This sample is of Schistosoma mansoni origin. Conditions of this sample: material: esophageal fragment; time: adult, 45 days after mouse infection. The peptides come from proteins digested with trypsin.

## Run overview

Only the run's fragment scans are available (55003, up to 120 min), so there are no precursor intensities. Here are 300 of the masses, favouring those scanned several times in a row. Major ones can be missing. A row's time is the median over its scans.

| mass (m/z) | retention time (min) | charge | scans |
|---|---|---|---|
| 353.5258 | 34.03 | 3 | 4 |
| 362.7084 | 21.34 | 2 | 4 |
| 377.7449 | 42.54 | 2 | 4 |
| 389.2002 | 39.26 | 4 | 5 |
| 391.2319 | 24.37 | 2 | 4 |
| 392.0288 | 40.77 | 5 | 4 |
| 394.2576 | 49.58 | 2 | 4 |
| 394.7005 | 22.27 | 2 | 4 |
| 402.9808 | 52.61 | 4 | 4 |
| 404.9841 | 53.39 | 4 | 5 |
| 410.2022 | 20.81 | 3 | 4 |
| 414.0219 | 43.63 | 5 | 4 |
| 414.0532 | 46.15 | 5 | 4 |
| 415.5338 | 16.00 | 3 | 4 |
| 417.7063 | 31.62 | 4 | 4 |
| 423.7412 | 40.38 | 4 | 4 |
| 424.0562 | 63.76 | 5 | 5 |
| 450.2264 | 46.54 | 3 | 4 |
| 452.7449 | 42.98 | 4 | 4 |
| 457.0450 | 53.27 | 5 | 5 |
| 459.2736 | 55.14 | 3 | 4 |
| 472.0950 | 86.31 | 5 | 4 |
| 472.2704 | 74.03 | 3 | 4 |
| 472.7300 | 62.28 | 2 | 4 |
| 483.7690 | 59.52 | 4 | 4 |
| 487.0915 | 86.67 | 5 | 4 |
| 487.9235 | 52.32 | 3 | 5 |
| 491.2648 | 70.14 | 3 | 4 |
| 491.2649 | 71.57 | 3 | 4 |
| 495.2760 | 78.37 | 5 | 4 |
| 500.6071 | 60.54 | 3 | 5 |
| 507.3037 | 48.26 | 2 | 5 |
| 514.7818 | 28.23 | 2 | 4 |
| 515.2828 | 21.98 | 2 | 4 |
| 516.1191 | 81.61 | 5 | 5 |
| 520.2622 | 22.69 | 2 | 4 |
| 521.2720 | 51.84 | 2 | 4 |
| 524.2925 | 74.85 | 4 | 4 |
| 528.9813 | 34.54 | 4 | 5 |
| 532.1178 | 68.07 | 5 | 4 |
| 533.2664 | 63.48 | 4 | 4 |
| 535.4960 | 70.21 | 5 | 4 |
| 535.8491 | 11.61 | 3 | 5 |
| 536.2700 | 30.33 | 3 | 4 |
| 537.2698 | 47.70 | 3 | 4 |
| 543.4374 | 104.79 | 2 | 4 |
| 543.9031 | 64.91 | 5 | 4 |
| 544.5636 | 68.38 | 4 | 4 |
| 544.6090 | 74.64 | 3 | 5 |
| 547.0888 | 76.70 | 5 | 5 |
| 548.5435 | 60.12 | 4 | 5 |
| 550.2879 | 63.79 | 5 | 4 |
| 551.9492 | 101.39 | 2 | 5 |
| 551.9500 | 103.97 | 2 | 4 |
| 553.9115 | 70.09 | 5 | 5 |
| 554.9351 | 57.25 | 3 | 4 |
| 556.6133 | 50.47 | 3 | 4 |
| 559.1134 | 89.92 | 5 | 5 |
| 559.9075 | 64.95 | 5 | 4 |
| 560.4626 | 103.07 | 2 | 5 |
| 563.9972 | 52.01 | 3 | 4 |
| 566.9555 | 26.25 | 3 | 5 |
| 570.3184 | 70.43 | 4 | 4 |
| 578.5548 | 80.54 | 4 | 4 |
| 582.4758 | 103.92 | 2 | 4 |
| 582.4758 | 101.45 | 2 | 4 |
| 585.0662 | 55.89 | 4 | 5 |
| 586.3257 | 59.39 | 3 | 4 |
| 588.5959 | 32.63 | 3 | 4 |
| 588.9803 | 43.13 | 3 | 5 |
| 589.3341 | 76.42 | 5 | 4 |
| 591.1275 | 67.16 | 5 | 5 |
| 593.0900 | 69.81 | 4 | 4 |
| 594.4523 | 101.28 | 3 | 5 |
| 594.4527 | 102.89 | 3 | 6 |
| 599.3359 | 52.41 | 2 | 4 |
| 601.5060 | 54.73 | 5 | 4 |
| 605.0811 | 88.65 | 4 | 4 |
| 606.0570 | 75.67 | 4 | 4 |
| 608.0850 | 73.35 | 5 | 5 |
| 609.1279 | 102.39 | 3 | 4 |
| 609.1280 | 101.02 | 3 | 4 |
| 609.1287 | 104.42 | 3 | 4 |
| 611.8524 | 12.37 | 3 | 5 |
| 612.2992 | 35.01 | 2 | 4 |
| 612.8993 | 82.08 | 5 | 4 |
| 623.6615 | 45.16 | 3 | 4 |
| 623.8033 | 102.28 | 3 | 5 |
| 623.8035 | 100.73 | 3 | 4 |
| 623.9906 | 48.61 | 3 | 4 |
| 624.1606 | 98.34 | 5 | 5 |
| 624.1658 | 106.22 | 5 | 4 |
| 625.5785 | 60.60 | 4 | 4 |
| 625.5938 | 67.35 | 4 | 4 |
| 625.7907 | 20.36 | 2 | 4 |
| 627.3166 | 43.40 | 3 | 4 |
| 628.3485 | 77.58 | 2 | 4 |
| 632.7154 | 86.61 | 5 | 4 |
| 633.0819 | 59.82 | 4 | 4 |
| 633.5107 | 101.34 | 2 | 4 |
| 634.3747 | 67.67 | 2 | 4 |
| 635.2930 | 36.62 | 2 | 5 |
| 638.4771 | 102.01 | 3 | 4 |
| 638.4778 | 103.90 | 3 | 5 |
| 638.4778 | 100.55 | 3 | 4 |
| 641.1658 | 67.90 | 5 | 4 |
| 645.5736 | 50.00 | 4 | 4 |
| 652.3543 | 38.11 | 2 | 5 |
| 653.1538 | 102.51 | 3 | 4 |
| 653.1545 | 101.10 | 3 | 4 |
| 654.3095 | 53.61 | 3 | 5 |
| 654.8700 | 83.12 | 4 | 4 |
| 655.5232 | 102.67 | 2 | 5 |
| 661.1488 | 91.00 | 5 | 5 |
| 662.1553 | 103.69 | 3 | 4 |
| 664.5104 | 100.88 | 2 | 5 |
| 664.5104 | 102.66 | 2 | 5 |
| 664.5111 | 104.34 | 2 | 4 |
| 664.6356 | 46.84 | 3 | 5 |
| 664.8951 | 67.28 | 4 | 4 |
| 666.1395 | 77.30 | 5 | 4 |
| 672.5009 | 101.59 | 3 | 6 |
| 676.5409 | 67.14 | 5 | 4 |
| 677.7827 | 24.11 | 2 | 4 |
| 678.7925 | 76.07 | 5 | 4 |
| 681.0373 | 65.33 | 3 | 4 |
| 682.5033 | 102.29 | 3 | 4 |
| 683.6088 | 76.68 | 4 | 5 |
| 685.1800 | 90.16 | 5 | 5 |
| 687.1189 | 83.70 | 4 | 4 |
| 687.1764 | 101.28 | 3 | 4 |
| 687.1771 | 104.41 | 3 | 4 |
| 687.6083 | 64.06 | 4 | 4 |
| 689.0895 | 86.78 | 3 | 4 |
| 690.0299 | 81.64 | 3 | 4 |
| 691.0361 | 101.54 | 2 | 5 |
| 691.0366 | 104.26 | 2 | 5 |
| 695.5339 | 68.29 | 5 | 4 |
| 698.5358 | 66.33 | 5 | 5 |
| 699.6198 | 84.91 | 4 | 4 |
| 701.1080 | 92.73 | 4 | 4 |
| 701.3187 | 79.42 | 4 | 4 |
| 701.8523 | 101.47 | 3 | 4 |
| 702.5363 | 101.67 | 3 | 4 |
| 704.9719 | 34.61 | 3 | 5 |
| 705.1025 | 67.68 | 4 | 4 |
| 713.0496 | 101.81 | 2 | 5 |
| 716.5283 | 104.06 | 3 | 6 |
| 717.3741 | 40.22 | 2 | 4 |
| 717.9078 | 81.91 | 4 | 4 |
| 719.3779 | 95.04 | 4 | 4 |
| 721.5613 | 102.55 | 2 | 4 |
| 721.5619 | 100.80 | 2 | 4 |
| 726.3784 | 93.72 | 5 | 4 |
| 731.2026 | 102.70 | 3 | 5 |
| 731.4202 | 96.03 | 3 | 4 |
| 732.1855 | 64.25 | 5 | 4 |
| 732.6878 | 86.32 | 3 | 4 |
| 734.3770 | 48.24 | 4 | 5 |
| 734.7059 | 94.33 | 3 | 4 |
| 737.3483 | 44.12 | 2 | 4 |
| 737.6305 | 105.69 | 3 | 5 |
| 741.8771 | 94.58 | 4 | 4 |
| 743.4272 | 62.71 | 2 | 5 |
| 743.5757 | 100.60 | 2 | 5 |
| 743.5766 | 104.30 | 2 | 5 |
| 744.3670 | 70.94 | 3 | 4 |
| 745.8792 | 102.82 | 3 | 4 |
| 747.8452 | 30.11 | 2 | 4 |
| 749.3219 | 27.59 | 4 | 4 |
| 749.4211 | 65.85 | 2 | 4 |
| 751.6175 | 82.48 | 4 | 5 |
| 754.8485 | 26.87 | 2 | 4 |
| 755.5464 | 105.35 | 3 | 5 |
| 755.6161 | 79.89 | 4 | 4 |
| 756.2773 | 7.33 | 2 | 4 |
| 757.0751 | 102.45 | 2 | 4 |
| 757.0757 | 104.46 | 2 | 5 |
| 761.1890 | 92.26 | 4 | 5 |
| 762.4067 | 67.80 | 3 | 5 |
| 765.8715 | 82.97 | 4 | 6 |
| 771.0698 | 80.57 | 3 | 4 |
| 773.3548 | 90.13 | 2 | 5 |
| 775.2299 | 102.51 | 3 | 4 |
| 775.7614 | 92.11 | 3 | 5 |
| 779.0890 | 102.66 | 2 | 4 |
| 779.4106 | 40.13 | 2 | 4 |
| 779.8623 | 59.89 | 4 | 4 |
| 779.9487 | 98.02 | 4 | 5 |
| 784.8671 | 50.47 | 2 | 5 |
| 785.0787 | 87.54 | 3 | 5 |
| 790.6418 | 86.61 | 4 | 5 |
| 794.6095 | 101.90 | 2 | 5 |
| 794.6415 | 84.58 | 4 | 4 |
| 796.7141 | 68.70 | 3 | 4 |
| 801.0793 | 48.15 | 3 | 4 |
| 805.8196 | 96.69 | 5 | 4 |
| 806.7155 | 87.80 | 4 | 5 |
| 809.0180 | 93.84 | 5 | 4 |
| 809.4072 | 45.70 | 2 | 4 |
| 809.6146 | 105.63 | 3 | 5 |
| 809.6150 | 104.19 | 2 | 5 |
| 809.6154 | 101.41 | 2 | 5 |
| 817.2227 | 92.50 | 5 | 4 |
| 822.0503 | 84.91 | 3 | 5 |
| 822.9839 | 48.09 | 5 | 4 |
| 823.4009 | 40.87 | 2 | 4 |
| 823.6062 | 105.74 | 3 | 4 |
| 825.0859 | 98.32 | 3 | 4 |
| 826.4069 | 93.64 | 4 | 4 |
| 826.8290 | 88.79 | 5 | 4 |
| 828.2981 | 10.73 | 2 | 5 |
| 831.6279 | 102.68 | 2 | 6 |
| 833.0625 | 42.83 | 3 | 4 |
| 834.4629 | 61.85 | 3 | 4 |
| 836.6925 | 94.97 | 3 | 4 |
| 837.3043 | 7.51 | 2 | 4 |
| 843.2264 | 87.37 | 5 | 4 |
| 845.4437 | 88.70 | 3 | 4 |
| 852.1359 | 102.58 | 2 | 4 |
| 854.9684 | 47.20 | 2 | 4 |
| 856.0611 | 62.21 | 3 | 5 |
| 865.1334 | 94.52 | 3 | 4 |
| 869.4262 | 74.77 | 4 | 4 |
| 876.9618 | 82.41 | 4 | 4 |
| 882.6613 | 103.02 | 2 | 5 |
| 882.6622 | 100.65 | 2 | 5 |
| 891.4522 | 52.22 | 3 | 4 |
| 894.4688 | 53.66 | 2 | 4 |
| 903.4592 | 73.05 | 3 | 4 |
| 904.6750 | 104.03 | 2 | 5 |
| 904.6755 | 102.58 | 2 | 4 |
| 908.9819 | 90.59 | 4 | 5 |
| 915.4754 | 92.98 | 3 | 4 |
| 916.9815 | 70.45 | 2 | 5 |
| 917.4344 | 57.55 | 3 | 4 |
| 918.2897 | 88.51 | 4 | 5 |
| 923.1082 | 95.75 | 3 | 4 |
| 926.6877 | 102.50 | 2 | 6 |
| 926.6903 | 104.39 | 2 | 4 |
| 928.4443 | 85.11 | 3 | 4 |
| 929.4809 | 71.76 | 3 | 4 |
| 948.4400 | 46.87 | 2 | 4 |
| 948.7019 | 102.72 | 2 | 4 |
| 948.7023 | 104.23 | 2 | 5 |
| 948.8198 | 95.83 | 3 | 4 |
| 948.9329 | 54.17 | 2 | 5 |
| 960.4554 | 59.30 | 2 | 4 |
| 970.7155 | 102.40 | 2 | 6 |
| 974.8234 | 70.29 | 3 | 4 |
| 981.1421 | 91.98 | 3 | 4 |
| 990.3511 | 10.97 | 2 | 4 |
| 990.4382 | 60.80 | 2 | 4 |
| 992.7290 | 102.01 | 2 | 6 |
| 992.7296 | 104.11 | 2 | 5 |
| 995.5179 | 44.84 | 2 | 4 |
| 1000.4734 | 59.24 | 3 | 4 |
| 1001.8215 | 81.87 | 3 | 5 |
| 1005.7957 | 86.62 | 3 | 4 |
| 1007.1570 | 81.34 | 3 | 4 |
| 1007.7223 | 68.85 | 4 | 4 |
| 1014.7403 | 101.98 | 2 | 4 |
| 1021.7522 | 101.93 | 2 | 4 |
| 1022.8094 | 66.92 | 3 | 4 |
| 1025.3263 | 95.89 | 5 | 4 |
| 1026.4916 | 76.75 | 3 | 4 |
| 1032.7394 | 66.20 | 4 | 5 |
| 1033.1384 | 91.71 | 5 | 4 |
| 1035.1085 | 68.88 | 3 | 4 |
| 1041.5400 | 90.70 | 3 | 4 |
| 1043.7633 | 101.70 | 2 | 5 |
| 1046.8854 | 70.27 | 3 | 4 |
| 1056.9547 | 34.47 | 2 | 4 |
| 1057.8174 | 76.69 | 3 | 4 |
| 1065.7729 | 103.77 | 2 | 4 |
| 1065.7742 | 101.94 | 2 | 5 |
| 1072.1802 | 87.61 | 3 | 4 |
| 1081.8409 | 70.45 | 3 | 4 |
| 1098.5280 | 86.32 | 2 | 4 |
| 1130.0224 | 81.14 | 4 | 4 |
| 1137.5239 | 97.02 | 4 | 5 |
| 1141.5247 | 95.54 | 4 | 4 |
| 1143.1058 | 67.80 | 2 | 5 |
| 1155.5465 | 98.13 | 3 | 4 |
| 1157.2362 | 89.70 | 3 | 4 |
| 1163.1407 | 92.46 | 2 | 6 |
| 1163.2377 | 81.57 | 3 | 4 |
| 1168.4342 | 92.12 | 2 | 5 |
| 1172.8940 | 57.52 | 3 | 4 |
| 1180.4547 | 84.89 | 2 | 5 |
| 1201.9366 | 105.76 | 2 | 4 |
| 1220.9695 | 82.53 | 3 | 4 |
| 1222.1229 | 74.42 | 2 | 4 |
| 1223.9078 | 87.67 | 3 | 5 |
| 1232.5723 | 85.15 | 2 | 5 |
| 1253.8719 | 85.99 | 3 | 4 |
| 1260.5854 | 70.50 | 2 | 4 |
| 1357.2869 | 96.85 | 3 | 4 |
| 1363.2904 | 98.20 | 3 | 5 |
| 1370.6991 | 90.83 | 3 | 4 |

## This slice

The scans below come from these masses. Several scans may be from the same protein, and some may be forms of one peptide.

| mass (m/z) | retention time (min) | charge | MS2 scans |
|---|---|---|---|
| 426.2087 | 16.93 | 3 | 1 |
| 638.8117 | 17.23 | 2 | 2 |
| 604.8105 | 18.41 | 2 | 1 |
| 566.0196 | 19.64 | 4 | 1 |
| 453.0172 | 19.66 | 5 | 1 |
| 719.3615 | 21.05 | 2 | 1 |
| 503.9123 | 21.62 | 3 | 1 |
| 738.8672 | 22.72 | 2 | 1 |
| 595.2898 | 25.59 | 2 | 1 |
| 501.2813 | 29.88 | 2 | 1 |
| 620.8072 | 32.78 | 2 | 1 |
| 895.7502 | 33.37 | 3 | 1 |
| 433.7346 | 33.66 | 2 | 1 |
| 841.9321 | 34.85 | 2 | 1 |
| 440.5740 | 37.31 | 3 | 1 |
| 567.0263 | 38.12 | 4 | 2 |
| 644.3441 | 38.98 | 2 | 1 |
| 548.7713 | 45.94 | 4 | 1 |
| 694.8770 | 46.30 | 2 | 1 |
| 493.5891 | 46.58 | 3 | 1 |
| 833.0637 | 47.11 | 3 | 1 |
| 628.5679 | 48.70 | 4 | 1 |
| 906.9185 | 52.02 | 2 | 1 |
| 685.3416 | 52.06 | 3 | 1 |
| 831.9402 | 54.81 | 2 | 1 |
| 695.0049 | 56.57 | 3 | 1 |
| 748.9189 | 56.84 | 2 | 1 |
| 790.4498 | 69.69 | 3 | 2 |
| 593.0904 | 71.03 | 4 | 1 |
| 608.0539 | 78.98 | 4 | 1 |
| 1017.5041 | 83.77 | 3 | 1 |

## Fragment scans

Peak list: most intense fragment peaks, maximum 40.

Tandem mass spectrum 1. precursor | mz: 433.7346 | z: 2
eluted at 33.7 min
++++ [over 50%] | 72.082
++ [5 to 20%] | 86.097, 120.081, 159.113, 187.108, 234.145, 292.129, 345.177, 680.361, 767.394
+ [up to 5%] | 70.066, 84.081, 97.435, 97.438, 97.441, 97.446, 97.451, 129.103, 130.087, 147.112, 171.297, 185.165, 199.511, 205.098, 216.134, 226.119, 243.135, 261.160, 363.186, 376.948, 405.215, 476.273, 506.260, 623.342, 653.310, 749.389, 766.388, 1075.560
Marked peaks:
- Imm-V, 72.082
- Imm-K-NH3, 84.081
- Imm-L/I, 86.097
- Imm-F, 120.081
- y1-H2O, 129.103
- y1-NH3, 130.087
- y1, 147.112
- a2, 159.113
- b2, 187.108
- internal-GF, 205.098
- a3, 216.134
- b3-H2O, 226.119
- y2, 234.145
- internal-LE, 243.135
- internal-FL, 261.160
- internal-SGF, 292.129
- y3-H2O, 345.177
- y3, 363.186
- internal-SGFL, 405.215
- y4, 476.273
- y5, 623.342
- y6, 680.361
- y7-H2O, 749.389
- y7, 767.394
Candidate: VSGFLESK [0.99]

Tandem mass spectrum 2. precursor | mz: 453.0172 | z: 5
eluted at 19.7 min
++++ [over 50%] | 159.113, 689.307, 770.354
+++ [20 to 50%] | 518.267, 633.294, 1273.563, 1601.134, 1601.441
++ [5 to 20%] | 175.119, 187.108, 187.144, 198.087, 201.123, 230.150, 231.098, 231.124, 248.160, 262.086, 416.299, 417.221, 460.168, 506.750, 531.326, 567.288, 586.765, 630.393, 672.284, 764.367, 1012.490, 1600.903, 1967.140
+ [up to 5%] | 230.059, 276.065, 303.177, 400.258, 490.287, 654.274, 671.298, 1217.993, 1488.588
Marked peaks:
- internal-SV-CO, 159.113
- y1, 175.119
- internal-SV, 187.108
- internal-IS, 201.123
- b2, 230.150
- internal-TE, 231.098
- internal-TC[+57.0215], 262.086
- y3, 303.177
- y4, 417.221
- internal-TEND, 460.168
- y10^2, 506.750
- y5, 518.267
- y11^2, 586.765
- y6, 633.294
- b6-H2O, 671.298
- b6-NH3, 672.284
- b6, 689.307
- y7, 770.354
- y10, 1012.490
- y12, 1273.563
Candidate: TKTENDISVTC[+57.0215]GGKHDTNAGR [0.99]

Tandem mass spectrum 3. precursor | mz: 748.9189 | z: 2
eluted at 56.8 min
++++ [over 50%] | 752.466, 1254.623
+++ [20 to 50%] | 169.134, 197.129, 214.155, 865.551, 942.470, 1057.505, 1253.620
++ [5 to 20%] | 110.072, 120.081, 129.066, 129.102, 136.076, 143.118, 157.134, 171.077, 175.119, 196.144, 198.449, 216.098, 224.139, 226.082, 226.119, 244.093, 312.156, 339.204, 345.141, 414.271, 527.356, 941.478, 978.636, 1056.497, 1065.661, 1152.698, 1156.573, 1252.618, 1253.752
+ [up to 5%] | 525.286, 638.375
Marked peaks:
- y1-H2O, 129.102
- a2, 216.098
- b2-H2O, 226.082
- b2, 244.093
- internal-IPQ, 339.204
- b3, 345.141
- y4, 414.271
- y5, 527.356
- y7, 752.466
- y8, 865.551
- y9, 978.636
- y10, 1065.661
- y11, 1152.698
- y12, 1253.752
Candidate: NETSSIIPQIGPIK [0.99]

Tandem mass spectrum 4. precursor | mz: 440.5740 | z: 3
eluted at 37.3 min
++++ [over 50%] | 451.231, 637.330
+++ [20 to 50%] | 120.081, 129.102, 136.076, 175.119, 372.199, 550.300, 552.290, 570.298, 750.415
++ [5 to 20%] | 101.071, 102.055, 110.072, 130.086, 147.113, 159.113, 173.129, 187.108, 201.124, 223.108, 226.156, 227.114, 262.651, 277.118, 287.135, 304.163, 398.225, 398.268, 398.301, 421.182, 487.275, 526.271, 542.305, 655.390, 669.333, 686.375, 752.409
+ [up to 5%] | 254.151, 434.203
Marked peaks:
- Imm-Q, 101.071
- Imm-E, 102.055
- Imm-F, 120.081
- internal-SV-CO, 159.113
- internal-IS-CO, 173.129
- y1, 175.119
- internal-SV, 187.108
- internal-IS, 201.124
- b2-NH3, 227.114
- internal-FE, 277.118
- y2-NH3, 287.135
- y2, 304.163
- b3, 372.199
- y3-NH3, 434.203
- y3, 451.231
- a5, 542.305
- y4, 550.300
- b5-H2O, 552.290
- b5, 570.298
- y5, 637.330
- y6, 750.415
- b7-H2O, 752.409
Candidate: SRQPTISVFER [0.99]

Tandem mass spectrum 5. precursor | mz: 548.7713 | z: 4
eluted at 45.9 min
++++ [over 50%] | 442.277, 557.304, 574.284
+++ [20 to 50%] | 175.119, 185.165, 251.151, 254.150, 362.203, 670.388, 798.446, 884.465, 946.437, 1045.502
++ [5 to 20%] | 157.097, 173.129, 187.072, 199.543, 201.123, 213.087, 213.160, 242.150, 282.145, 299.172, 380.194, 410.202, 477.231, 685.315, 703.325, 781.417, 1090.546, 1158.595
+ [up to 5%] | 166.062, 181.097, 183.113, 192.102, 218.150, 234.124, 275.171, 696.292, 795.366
Marked peaks:
- y2-NH3, 201.123
- y2, 218.150
- b2, 251.151
- y3, 275.171
- y4, 362.203
- b3, 380.194
- y5, 477.231
- y6, 574.284
- y7-H2O, 685.315
- y7, 703.325
- b8, 946.437
- b9, 1045.502
- b10, 1158.595
Candidate: LHEDLSHNVLVTMEPDSGAK [0.99]

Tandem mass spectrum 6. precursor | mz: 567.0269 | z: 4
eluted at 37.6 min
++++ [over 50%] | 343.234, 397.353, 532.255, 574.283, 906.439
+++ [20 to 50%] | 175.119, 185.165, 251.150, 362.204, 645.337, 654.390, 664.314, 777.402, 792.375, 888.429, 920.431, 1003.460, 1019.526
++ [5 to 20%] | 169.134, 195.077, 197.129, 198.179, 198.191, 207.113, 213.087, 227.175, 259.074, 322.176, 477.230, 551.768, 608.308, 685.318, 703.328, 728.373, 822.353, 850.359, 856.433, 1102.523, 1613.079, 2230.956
Relative to scan 5, this peptide measures about 73.02 Da heavier. The peaks in common include that scan's b2, y4, y5, y6 and y7.
Marked peaks:
- b2, 251.150
- y4, 362.204
- y5, 477.230
- b9^2, 551.768
- y6, 574.283
- b5, 608.308
- b17^3, 664.314
- y7-H2O, 685.318
- y7, 703.328
- y8, 850.359
- b8, 1003.460
- b9, 1102.523
Candidate: LHEDLSH[+57.0215]NVLVTM[+15.9949]EPDSGAK [0.50]; alternatively [+57.0215]-LHEDLSHNVLVTM[+15.9949]EPDSGAK [0.10]; alternatively LHE[+57.0215]DLSHNVLVTM[+15.9949]EPDSGAK [0.05]; alternatively anything else [0.35]
The peaks do not settle the modification site.

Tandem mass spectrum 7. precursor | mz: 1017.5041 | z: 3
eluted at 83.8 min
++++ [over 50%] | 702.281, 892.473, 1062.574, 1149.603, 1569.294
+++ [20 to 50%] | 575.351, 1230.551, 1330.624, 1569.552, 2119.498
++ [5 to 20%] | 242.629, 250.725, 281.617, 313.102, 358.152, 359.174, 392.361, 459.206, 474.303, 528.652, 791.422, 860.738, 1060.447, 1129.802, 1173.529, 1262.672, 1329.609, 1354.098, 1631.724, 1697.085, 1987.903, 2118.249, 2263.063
Marked peaks: nothing assigned
Candidate: no reliable match

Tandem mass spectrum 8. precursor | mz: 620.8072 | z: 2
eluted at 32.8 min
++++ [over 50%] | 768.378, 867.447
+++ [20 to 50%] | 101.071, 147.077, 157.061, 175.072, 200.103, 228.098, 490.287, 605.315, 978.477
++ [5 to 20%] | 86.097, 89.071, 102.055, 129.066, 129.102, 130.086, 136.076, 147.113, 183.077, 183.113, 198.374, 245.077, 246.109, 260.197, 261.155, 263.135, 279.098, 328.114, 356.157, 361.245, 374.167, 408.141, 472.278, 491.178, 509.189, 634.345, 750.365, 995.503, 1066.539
Marked peaks:
- Imm-L/I, 86.097
- Imm-Q, 101.071
- Imm-E, 102.055
- y1-H2O, 129.102
- y1-NH3, 130.086
- Imm-Y, 136.076
- a2, 147.077
- y1, 147.113
- b2-H2O, 157.061
- b2, 175.072
- internal-AQ, 200.103
- b3-H2O, 228.098
- internal-DE, 245.077
- b3, 246.109
- y2, 260.197
- internal-YD, 279.098
- b4-H2O, 356.157
- y3, 361.245
- b4, 374.167
- internal-YDE, 408.141
- y4-H2O, 472.278
- y4, 490.287
- internal-YDET, 509.189
- y5, 605.315
- y6-H2O, 750.365
- y6, 768.378
- y7, 867.447
- y8-NH3, 978.477
- y8, 995.503
- y9, 1066.539
Candidate: SSAQVYDETLK [0.99]

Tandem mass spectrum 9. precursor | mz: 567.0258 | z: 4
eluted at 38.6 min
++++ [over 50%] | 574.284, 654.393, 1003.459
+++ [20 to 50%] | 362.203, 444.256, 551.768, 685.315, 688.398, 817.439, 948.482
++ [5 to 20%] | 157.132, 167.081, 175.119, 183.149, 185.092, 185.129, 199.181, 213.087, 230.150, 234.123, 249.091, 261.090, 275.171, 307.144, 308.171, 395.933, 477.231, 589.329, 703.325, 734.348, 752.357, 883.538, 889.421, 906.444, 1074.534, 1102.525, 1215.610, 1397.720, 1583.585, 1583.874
Compared with scan 5, this peptide measures about 73.02 Da heavier. Recurring here: scan 5's y3, y4, y5, y6 and y7.
Marked peaks:
- internal-PD-CO, 185.092
- internal-PD, 213.087
- internal-TM[+15.9949], 249.091
- y3, 275.171
- b2, 308.171
- y4, 362.203
- y5, 477.231
- b9^2, 551.768
- y6, 574.284
- y7-H2O, 685.315
- y7, 703.325
- b6-H2O, 734.348
- b6, 752.357
- b7, 889.421
- b8, 1003.459
- a9, 1074.534
- b9, 1102.525
- b10, 1215.610
- b12-H2O, 1397.720
Candidate: [+57.0215]-LHEDLSHNVLVTM[+15.9949]EPDSGAK [0.70]; alternatively LH[+57.0215]EDLSHNVLVTM[+15.9949]EPDSGAK [0.05]; alternatively anything else [0.25]
The peaks do not settle the modification site.

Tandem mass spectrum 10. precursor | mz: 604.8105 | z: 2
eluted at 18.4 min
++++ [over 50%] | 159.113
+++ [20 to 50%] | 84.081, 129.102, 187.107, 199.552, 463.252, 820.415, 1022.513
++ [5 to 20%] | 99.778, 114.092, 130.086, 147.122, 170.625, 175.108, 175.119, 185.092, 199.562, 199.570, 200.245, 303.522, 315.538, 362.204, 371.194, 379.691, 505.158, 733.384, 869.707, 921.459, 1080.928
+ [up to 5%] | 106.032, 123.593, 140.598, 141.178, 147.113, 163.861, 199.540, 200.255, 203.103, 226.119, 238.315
Marked peaks:
- Imm-K-NH3, 84.081
- y1-H2O, 129.102
- y1-NH3, 130.086
- y1, 147.113
- a2, 159.113
- internal-TT-CO, 175.108
- internal-TT-H2O, 185.092
- b2, 187.107
- internal-TT, 203.103
- y3, 362.204
- b4-H2O, 371.194
- y4, 463.252
- y7, 733.384
- y8, 820.415
- y9, 921.459
- y10, 1022.513
Candidate: SVTTSGNVTTNK [0.99]

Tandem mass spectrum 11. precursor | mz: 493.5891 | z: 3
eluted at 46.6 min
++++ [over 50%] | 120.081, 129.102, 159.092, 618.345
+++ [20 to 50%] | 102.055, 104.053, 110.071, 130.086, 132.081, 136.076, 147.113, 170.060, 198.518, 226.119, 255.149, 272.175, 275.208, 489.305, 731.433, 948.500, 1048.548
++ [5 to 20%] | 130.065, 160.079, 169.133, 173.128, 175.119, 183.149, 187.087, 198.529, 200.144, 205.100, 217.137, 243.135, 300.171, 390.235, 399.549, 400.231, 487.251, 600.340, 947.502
Marked peaks:
- Imm-E, 102.055
- Imm-M, 104.053
- y1-H2O, 129.102
- y1-NH3, 130.086
- y1, 147.113
- Imm-W, 159.092
- a2, 272.175
- y2, 275.208
- b2, 300.171
- y3, 390.235
- y4, 489.305
- y5-H2O, 600.340
- y5, 618.345
- y6, 731.433
- y8, 947.502
- y9, 1048.548
Candidate: WLMTSEIEVDKK [0.99]

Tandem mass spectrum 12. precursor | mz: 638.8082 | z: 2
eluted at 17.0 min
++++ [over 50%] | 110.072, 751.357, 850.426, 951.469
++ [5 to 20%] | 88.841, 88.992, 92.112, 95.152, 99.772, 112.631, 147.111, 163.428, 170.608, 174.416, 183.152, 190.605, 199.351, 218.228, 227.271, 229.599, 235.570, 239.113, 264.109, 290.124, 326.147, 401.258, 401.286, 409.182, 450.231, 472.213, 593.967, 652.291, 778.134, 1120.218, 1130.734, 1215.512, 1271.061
Marked peaks:
- Imm-H, 110.072
- internal-TH, 239.113
- b3, 326.147
- b4-H2O, 409.182
- y4, 450.231
- y6, 652.291
- y7, 751.357
- y8, 850.426
- y9, 951.469
Candidate: STHTVVSDSTSR [0.90]

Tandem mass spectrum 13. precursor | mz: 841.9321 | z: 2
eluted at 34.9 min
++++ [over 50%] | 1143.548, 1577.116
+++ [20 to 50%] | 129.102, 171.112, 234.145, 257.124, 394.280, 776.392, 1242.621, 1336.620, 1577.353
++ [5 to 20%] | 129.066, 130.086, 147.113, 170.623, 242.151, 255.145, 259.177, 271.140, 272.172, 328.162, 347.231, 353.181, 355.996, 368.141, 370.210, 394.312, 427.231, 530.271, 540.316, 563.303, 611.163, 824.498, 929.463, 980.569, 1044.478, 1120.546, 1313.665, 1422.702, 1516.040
Marked peaks:
- internal-GA, 129.066
- y1-H2O, 129.102
- y1-NH3, 130.086
- y1, 147.113
- b2, 171.112
- y2, 234.145
- b3, 242.151
- internal-GAQ, 257.124
- internal-AQA, 271.140
- internal-GAQA, 328.162
- y3, 347.231
- b4-NH3, 353.181
- b4, 370.210
- b6, 540.316
- y5, 563.303
- b8, 776.392
- y9, 1044.478
- b11, 1120.546
- y10, 1143.548
- y11, 1242.621
- y12, 1313.665
- b13, 1336.620
Candidate: IGAQAVVDSEKSEISK with a sodium ion in place of a proton (+21.982 Da) (unlocalised) [0.90]

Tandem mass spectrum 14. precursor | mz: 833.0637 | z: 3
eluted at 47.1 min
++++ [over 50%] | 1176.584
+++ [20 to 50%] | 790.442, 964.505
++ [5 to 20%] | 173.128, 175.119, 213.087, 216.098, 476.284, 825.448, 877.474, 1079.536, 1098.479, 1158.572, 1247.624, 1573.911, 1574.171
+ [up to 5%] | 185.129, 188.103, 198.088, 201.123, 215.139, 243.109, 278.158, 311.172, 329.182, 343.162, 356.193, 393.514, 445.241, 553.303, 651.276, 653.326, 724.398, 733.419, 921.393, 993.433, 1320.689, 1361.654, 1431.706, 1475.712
Marked peaks:
- internal-IS-CO, 173.128
- y1, 175.119
- a2, 188.103
- b2-H2O, 198.088
- internal-IS, 201.123
- internal-PD, 213.087
- internal-TI, 215.139
- b2, 216.098
- b3-H2O, 311.172
- b3, 329.182
- internal-IND, 343.162
- y4, 476.284
- b6-H2O, 653.326
- y7, 733.419
- y8, 790.442
- y9, 877.474
- y10, 964.505
- y11, 1079.536
- y12-H2O, 1158.572
- y12, 1176.584
- y13, 1247.624
- y15, 1475.712
Candidate: NTINDISTYNNAPDSSGGSITTVR [0.99]

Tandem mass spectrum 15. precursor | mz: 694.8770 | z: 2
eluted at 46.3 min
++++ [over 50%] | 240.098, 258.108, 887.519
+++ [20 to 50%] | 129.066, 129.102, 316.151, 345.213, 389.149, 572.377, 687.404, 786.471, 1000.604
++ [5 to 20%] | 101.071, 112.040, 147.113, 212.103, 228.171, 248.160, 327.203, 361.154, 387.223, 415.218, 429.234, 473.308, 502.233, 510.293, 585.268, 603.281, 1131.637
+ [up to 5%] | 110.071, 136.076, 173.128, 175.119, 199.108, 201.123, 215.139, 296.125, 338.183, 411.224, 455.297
Marked peaks: nothing assigned
Candidate: not identified

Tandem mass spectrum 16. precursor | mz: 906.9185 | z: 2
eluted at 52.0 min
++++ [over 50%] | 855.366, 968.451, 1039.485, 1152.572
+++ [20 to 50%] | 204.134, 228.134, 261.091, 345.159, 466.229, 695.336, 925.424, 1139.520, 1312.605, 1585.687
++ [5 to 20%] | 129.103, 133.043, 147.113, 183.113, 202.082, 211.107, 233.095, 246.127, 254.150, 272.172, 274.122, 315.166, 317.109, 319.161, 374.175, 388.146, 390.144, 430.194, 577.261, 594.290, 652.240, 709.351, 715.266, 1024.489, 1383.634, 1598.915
Marked peaks:
- y1-H2O, 129.103
- Imm-C(cam), 133.043
- y1, 147.113
- internal-NS, 202.082
- y2, 204.134
- b2-NH3, 211.107
- b2, 228.134
- internal-C[+57.0215]L-CO, 246.127
- internal-C[+57.0215]L, 274.122
- b3, 315.166
- internal-NSD, 317.109
- y3, 319.161
- internal-AC[+57.0215]L, 345.159
- internal-NSDA, 388.146
- internal-C[+57.0215]TQ, 390.144
- b4, 430.194
- y4, 466.229
- y5-NH3, 577.261
- y5, 594.290
- y6, 695.336
- y7, 855.366
- y8, 968.451
- y9, 1039.485
- y10, 1152.572
- y11, 1312.605
- y12, 1383.634
- y14, 1585.687
Candidate: LNSDAC[+57.0215]LALC[+57.0215]TQFDGK [0.99]

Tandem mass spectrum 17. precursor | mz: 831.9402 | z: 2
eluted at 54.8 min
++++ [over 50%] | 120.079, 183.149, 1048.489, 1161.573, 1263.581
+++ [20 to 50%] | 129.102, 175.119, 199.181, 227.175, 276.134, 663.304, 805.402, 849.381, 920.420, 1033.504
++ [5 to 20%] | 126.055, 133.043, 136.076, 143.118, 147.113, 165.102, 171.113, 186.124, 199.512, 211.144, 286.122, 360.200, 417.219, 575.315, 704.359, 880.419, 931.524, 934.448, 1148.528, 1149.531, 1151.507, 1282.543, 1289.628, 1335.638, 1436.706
Marked peaks:
- Imm-F, 120.079
- y1, 175.119
- a2, 199.181
- b2, 227.175
- internal-FQ, 276.134
- y5, 575.315
- y6, 704.359
- y7, 805.402
- y8, 934.448
- y9, 1048.489
- y10, 1161.573
- y11, 1289.628
- y12, 1436.706
Candidate: LLFQINETETTTPR [0.99]

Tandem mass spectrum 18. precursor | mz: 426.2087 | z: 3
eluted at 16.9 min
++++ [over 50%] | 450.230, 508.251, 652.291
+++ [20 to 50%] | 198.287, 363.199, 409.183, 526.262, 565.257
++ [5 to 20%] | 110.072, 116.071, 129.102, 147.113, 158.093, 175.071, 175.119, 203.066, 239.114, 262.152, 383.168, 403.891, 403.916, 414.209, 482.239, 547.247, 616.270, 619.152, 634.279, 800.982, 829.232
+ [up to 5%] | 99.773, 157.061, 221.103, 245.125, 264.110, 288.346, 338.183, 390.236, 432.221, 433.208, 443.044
Marked peaks:
- Imm-H, 110.072
- y1-NH3, 158.093
- internal-SD-CO, 175.071
- y1, 175.119
- internal-SD, 203.066
- internal-TH-H2O, 221.103
- internal-TH, 239.114
- y2-NH3, 245.125
- y2, 262.152
- internal-HTV, 338.183
- y3, 363.199
- b4-H2O, 409.183
- y4-H2O, 432.221
- y4-NH3, 433.208
- y4, 450.230
- b5-H2O, 508.251
- b5, 526.262
- y5-H2O, 547.247
- y5, 565.257
- y6-H2O, 634.279
- y6, 652.291
Candidate: STHTVVSDSTSR [0.99]

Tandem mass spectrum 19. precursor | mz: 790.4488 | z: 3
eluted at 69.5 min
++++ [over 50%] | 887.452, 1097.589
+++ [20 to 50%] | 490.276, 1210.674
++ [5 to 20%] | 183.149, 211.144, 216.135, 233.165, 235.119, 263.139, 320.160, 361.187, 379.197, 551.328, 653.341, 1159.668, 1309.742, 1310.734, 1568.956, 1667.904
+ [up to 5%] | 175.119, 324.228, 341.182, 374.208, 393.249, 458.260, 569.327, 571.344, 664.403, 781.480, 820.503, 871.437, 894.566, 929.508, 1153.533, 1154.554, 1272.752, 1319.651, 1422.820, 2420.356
Marked peaks:
- y1, 175.119
- internal-PL-CO, 183.149
- internal-PL, 211.144
- b2, 216.135
- internal-PH, 235.119
- internal-PLI, 324.228
- b3-H2O, 361.187
- internal-YPL, 374.208
- b3, 379.197
- y4, 490.276
- internal-PLITGS, 569.327
- y5, 653.341
- y7, 887.452
- b9-H2O, 929.508
- y9, 1097.589
- b11, 1159.668
- y10, 1210.674
- b12, 1272.752
- y11, 1309.742
- y11 13C, 1310.734
- y12, 1422.820
Candidate: SKYPLITGSLVLPIPHYPAFR [0.99]

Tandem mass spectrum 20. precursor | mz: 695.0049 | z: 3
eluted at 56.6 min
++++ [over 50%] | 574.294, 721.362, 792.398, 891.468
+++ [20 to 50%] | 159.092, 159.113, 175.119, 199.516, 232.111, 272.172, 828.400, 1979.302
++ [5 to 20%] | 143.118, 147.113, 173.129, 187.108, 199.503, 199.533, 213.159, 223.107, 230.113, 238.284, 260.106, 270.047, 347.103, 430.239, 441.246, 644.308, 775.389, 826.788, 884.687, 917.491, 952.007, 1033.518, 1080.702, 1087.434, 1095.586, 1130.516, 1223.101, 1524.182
Marked peaks:
- y1, 175.119
- internal-C[+57.0215]V-CO, 232.111
- internal-C[+57.0215]V, 260.106
- y2, 272.172
- y4, 430.239
- y6, 574.294
- b6, 644.308
- y7, 721.362
- y8, 792.398
- y9, 891.468
Candidate: NPSTLMTTSC[+57.0215]VVAFGSSAPR [0.90]

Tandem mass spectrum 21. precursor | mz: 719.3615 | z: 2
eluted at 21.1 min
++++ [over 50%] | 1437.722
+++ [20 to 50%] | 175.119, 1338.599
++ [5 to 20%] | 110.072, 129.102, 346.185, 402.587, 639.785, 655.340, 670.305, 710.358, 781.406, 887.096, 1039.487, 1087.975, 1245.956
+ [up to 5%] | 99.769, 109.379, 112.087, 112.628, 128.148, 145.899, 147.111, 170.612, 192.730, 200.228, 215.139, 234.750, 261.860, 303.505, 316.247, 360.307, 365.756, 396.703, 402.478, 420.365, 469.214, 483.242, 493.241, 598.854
Marked peaks:
- Imm-H, 110.072
- Imm-R-NH3, 112.087
- y1, 175.119
- a2, 215.139
- y3, 346.185
- y4, 483.242
- y6, 710.358
- y7, 781.406
- y9, 1039.487
- parent, 1437.722
Candidate: ELREEANLHGNR [0.99]

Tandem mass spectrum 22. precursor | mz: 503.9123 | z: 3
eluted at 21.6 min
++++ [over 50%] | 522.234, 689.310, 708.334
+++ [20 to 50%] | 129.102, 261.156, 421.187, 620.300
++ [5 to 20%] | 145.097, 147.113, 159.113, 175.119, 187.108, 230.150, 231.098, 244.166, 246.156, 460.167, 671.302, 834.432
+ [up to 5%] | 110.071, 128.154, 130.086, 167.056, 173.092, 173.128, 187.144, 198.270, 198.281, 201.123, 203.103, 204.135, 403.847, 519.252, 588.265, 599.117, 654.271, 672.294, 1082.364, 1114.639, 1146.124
Compared with scan 2, the neutral mass is about 751.33 Da lighter. Shared peaks include that scan's b2 and b6. Shifted by that mass: that scan's y10 to 261.156 (y3 here), y12 to 522.234 (y5 here).
Marked peaks:
- y1-H2O, 129.102
- y1-NH3, 130.086
- y1, 147.113
- internal-IS-CO, 173.128
- y2-NH3, 187.108
- internal-IS, 201.123
- internal-TE-CO, 203.103
- y2, 204.135
- b2, 230.150
- internal-TE, 231.098
- y3, 261.156
- y4, 421.187
- internal-TEND, 460.167
- y5, 522.234
- b6-H2O, 671.302
- b6, 689.310
- y7, 708.334
Candidate: TKTENDISVTC[+57.0215]GGK [0.99]

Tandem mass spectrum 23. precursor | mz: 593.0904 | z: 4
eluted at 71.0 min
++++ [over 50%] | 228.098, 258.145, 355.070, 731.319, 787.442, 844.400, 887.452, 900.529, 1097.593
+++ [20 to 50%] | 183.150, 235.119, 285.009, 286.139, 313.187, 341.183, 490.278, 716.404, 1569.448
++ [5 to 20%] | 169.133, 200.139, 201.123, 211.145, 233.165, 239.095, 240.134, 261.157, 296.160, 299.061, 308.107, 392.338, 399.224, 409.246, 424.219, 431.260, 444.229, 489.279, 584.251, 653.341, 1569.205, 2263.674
The same neutral mass as scan 19, at another charge, but 2 min later. Recurring here: scan 19's y4, y5, y7 and y9.
Marked peaks:
- y7^2, 444.229
- y4, 490.278
- y5, 653.341
- y7, 887.452
- y9, 1097.593
Candidate: SKYPLITGSLVLPIPHYPAFR [0.60]; alternatively anything else [0.40]

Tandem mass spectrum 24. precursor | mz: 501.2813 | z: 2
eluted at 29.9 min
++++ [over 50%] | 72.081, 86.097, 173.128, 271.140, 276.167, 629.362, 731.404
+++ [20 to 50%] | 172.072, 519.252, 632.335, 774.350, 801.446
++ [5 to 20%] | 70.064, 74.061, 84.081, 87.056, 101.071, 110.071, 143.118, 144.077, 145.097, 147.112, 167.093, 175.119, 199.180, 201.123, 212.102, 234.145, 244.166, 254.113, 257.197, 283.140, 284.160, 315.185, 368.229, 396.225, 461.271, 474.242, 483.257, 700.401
Marked peaks:
- Imm-P, 70.064
- Imm-T, 74.061
- Imm-K-NH3, 84.081
- Imm-L/I, 86.097
- Imm-N, 87.056
- y1, 147.112
- a2, 173.128
- b2, 201.123
- y2, 234.145
- internal-PAN, 283.140
- b3-H2O, 284.160
- y6^2, 315.185
- internal-PANI, 396.225
- y4, 461.271
- internal-PANIS, 483.257
- y6, 629.362
- y7, 700.401
- y8, 801.446
Candidate: SITAPANISK [0.90]
Probably mixed in: NGVVLGADTR (2+), giving b2 172.072, y1 175.119, b3 271.140, y2 276.167, y5 519.252, y6 632.335, y7 731.404

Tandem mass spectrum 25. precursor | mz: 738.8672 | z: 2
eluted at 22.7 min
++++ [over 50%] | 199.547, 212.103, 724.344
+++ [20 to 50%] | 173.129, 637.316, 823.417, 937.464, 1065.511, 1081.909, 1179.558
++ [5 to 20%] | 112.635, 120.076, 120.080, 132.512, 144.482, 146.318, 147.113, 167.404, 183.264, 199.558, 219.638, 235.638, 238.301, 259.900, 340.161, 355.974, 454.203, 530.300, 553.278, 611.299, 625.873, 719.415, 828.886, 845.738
Marked peaks:
- y1, 147.113
- a2, 173.129
- internal-PNQ, 340.161
- internal-PNQN, 454.203
- y6, 637.316
- y7, 724.344
- y8, 823.417
- y9, 937.464
- y10, 1065.511
- y11, 1179.558
Candidate: SLPNQNVSTTNSSK [0.99]

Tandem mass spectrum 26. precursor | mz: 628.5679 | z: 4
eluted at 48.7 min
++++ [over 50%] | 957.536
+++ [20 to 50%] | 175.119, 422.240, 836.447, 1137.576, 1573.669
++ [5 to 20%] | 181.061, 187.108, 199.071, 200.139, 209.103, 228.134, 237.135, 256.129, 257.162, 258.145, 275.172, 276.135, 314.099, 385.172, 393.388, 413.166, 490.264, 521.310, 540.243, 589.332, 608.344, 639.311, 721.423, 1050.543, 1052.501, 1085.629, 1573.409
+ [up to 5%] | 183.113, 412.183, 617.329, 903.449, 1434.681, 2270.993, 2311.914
Marked peaks:
- b2-NH3, 199.071
- y2-H2O, 257.162
- y2-NH3, 258.145
- y2, 275.172
- b3-NH3, 314.099
- b4-H2O, 412.183
- b4-NH3, 413.166
- y3, 422.240
- y4, 521.310
- b5-H2O, 540.243
- y5, 608.344
- b6-H2O, 639.311
- y6, 721.423
- y7, 836.447
- y9, 1050.543
- y10, 1137.576
Candidate: QSDVQVHATLTGHSDVDLSVFQK [0.90]
Probably mixed in: LGTSDGLGVKPGTIVLSDR (3+), giving y1 175.119, y4 490.264, y5 589.332, y9 957.536, y10 1085.629

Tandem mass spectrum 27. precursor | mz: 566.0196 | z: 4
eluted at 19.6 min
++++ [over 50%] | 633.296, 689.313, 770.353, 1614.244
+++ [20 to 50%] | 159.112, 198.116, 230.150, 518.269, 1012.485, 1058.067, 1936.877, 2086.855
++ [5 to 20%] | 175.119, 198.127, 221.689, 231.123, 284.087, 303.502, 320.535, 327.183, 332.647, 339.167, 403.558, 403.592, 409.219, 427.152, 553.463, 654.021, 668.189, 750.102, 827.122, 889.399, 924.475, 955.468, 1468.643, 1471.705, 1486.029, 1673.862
Same neutral mass as scan 2, in a different charge state and at about the same time. The peaks in common include that scan's b2, b6, y1, y5, y6, y7 and y10.
Marked peaks:
- y1, 175.119
- b2, 230.150
- y5, 518.269
- y6, 633.296
- b6, 689.313
- y7, 770.353
- y9, 955.468
- y10, 1012.485
Candidate: TKTENDISVTC[+57.0215]GGKHDTNAGR [0.90]

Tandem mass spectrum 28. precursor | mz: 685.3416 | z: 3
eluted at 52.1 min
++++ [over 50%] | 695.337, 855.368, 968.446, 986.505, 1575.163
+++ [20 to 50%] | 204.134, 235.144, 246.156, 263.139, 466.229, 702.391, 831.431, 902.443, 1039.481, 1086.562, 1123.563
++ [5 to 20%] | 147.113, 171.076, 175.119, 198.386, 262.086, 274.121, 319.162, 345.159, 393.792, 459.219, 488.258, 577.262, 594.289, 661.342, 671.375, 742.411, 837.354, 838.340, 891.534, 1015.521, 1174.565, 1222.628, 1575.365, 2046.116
Against scan 16, this peptide measures about 241.18 Da heavier. Shared peaks include scan 16's y2, y3, y4, y5, y6, y7, y8 and y9. Shifted by that mass: scan 16's b4 to 671.375 (b6 here).
Marked peaks:
- y1, 147.113
- y2, 204.134
- internal-C[+57.0215]T, 262.086
- internal-C[+57.0215]L, 274.121
- y3, 319.162
- internal-AC[+57.0215]L, 345.159
- y4, 466.229
- y5-NH3, 577.262
- y5, 594.289
- b6, 671.375
- y6, 695.337
- b7, 742.411
- y7-H2O, 837.354
- y7-NH3, 838.340
- y7, 855.368
- b8, 902.443
- y8, 968.446
- b9, 1015.521
- y9, 1039.481
- b10, 1086.562
Candidate: LKLNSDAC[+57.0215]LALC[+57.0215]TQFDGK [0.99]

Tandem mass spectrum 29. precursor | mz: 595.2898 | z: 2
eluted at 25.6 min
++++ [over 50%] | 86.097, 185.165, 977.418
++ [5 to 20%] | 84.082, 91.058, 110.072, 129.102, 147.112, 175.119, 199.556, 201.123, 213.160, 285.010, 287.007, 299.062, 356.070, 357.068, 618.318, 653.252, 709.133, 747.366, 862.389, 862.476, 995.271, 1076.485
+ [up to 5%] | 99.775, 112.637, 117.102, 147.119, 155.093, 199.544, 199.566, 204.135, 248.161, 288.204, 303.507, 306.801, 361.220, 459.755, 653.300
Marked peaks:
- Imm-L/I, 86.097
- y1, 175.119
- a2, 185.165
- b2, 213.160
- y3, 361.220
- y5, 618.318
- y6, 747.366
- y7, 862.389
- y8, 977.418
- y9, 1076.485
Candidate: LVDDEQESVR [0.99]

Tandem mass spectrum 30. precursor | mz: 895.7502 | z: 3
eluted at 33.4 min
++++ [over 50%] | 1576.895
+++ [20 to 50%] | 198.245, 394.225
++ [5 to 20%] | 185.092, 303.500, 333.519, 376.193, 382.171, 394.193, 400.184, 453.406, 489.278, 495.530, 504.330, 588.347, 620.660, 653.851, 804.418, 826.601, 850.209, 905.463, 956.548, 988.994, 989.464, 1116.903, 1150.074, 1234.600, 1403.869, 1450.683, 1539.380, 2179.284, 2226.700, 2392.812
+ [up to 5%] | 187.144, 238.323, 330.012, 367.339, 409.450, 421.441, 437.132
Marked peaks:
- b2, 185.092
- y3, 376.193
- b4-H2O, 382.171
- b4, 400.184
- y4, 489.278
- y5, 588.347
- y7, 804.418
- y8, 905.463
- y11, 1234.600
- y13, 1450.683
Candidate: SPNTTTIPDGHNSESNQTSEVISNR [0.90]

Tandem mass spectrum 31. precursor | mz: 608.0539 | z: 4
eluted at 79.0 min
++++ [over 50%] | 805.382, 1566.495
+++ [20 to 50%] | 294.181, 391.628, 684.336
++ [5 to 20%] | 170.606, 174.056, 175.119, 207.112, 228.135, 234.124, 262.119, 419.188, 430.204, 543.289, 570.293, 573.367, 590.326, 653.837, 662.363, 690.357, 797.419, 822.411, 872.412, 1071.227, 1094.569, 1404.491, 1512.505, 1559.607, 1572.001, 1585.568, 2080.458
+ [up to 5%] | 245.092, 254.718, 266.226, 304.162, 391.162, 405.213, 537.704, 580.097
Marked peaks:
- y2, 294.181
- internal-NFE, 391.162
- y3-H2O, 405.213
- b4, 430.204
- b5, 543.289
- y4, 570.293
- a6, 662.363
- y5, 684.336
- b6, 690.357
- y6, 797.419
- b7, 805.382
Candidate: SARDIFDKNFSFGFLNFEFK [0.90]

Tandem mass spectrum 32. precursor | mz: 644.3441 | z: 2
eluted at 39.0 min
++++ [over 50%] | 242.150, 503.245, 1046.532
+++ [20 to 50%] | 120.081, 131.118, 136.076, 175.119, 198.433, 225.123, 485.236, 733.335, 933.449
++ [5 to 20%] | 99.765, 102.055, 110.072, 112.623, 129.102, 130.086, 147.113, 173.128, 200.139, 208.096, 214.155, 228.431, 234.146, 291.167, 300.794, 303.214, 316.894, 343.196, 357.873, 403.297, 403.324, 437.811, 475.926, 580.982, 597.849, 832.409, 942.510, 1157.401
Marked peaks:
- Imm-E, 102.055
- y1-H2O, 129.102
- y1-NH3, 130.086
- y1, 147.113
- a2, 214.155
- b2-NH3, 225.123
- y2, 234.146
- b2, 242.150
- y3, 291.167
- internal-QIT, 343.196
- y5-H2O, 485.236
- y5, 503.245
- y7, 733.335
- y8, 832.409
- y9, 933.449
- y10, 1046.532
Candidate: IQITVTEPDGSK [0.99]

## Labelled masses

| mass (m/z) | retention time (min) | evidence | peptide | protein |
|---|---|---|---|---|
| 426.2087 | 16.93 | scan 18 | STHTVVSDSTSR | lysophospholipase (A0A3Q0KSZ8) |
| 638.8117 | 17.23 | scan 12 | STHTVVSDSTSR | lysophospholipase (A0A3Q0KSZ8) |
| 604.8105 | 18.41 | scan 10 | SVTTSGNVTTNK | Troponin I (TnI), putative (A0A3Q0KDP5) |
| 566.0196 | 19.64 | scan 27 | TKTENDISVTC[+57.0215]GGKHDTNAGR | Voltage-dependent anion-selective channel,putative (G4M1U8) |
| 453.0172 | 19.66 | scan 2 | TKTENDISVTC[+57.0215]GGKHDTNAGR | Voltage-dependent anion-selective channel,putative (G4M1U8) |
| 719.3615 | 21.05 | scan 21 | ELREEANLHGNR | Tropomyosin, putative (G4M1N6) |
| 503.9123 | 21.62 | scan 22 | TKTENDISVTC[+57.0215]GGK | Voltage-dependent anion-selective channel,putative (G4M1U8) |
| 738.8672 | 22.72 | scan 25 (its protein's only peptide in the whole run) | SLPNQNVSTTNSSK | PB1 domain-containing protein (G4VM52) (rests on one peptide) |
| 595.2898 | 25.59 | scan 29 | LVDDEQESVR | Putative serine/threonine protein phosphatase 2a regulatory subunit A (A0A3Q0KQF2) |
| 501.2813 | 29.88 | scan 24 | SITAPANISK | Troponin I (TnI), putative (A0A3Q0KDP5) |
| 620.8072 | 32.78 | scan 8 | SSAQVYDETLK | Tropomyosin, putative (G4M1N6) |
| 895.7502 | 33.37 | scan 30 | SPNTTTIPDGHNSESNQTSEVISNR | Troponin I (TnI), putative (A0A3Q0KDP5) |
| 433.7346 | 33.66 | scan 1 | VSGFLESK | Voltage-dependent anion-selective channel,putative (G4M1U8) |
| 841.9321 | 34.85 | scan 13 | IGAQAVVDSEKSEISK + a sodium ion in place of a proton (+21.982 Da) (site open) | Voltage-dependent anion-selective channel,putative (G4M1U8) |
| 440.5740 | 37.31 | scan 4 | SRQPTISVFER | Troponin I (TnI), putative (A0A3Q0KDP5) |
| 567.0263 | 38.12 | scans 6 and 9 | [+57.0215]-LHEDLSHNVLVTM[+15.9949]EPDSGAK (uncertain) | Voltage-dependent anion-selective channel,putative (G4M1U8), if the peptide is right |
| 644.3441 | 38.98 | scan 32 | IQITVTEPDGSK | lysophospholipase (A0A3Q0KSZ8) |
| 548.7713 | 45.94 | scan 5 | LHEDLSHNVLVTMEPDSGAK | Voltage-dependent anion-selective channel,putative (G4M1U8) |
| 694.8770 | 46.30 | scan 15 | unlabelled | - |
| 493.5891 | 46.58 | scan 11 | WLMTSEIEVDKK | Voltage-dependent anion-selective channel,putative (G4M1U8) |
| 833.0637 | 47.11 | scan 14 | NTINDISTYNNAPDSSGGSITTVR | lysophospholipase (A0A3Q0KSZ8) |
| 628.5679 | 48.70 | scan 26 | QSDVQVHATLTGHSDVDLSVFQK | Voltage-dependent anion-selective channel,putative (G4M1U8) |
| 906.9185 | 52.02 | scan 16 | LNSDAC[+57.0215]LALC[+57.0215]TQFDGK | Voltage-dependent anion-selective channel,putative (G4M1U8) |
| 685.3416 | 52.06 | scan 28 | LKLNSDAC[+57.0215]LALC[+57.0215]TQFDGK | Voltage-dependent anion-selective channel,putative (G4M1U8) |
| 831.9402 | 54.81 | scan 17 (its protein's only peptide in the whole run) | LLFQINETETTTPR | DUF4042 domain-containing protein (A0A5K4F280) (rests on one peptide) |
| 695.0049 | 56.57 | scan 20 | NPSTLMTTSC[+57.0215]VVAFGSSAPR | Troponin I (TnI), putative (A0A3Q0KDP5) |
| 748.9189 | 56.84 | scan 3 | NETSSIIPQIGPIK | Troponin I (TnI), putative (A0A3Q0KDP5) |
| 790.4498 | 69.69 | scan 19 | SKYPLITGSLVLPIPHYPAFR | Voltage-dependent anion-selective channel,putative (G4M1U8) |
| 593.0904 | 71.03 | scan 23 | SKYPLITGSLVLPIPHYPAFR (uncertain) | Voltage-dependent anion-selective channel,putative (G4M1U8), if the peptide is right |
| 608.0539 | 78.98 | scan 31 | SARDIFDKNFSFGFLNFEFK | Voltage-dependent anion-selective channel,putative (G4M1U8) |
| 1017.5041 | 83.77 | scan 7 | unlabelled | - |

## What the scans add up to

- Scans 1, 2, 5, 11, 13, 16, 19, 22, 26, 27, 28 and 31: 11 peptides of Voltage-dependent anion-selective channel,putative (G4M1U8). These scans cover residues 11-59, 76-107, 130-166, 175-197 and 248-265 of its 282 residues. Scans 6, 9 and 23 may belong here too.
- Scans 3, 4, 10, 20, 24 and 30: 6 peptides of Troponin I (TnI), putative (A0A3Q0KDP5). These scans cover residues 173-192, 314-338, 360-369, 399-409, 415-426 and 547-560 of its 905 residues.
- Scans 8 and 21: 2 peptides of Tropomyosin, putative (G4M1N6). These scans cover residues 118-128 and 153-164 of its 245 residues.
- Scans 12, 14, 18 and 32: 3 peptides of lysophospholipase (A0A3Q0KSZ8). These scans cover residues 231-242, 1398-1421 and 1426-1437 of its 1715 residues.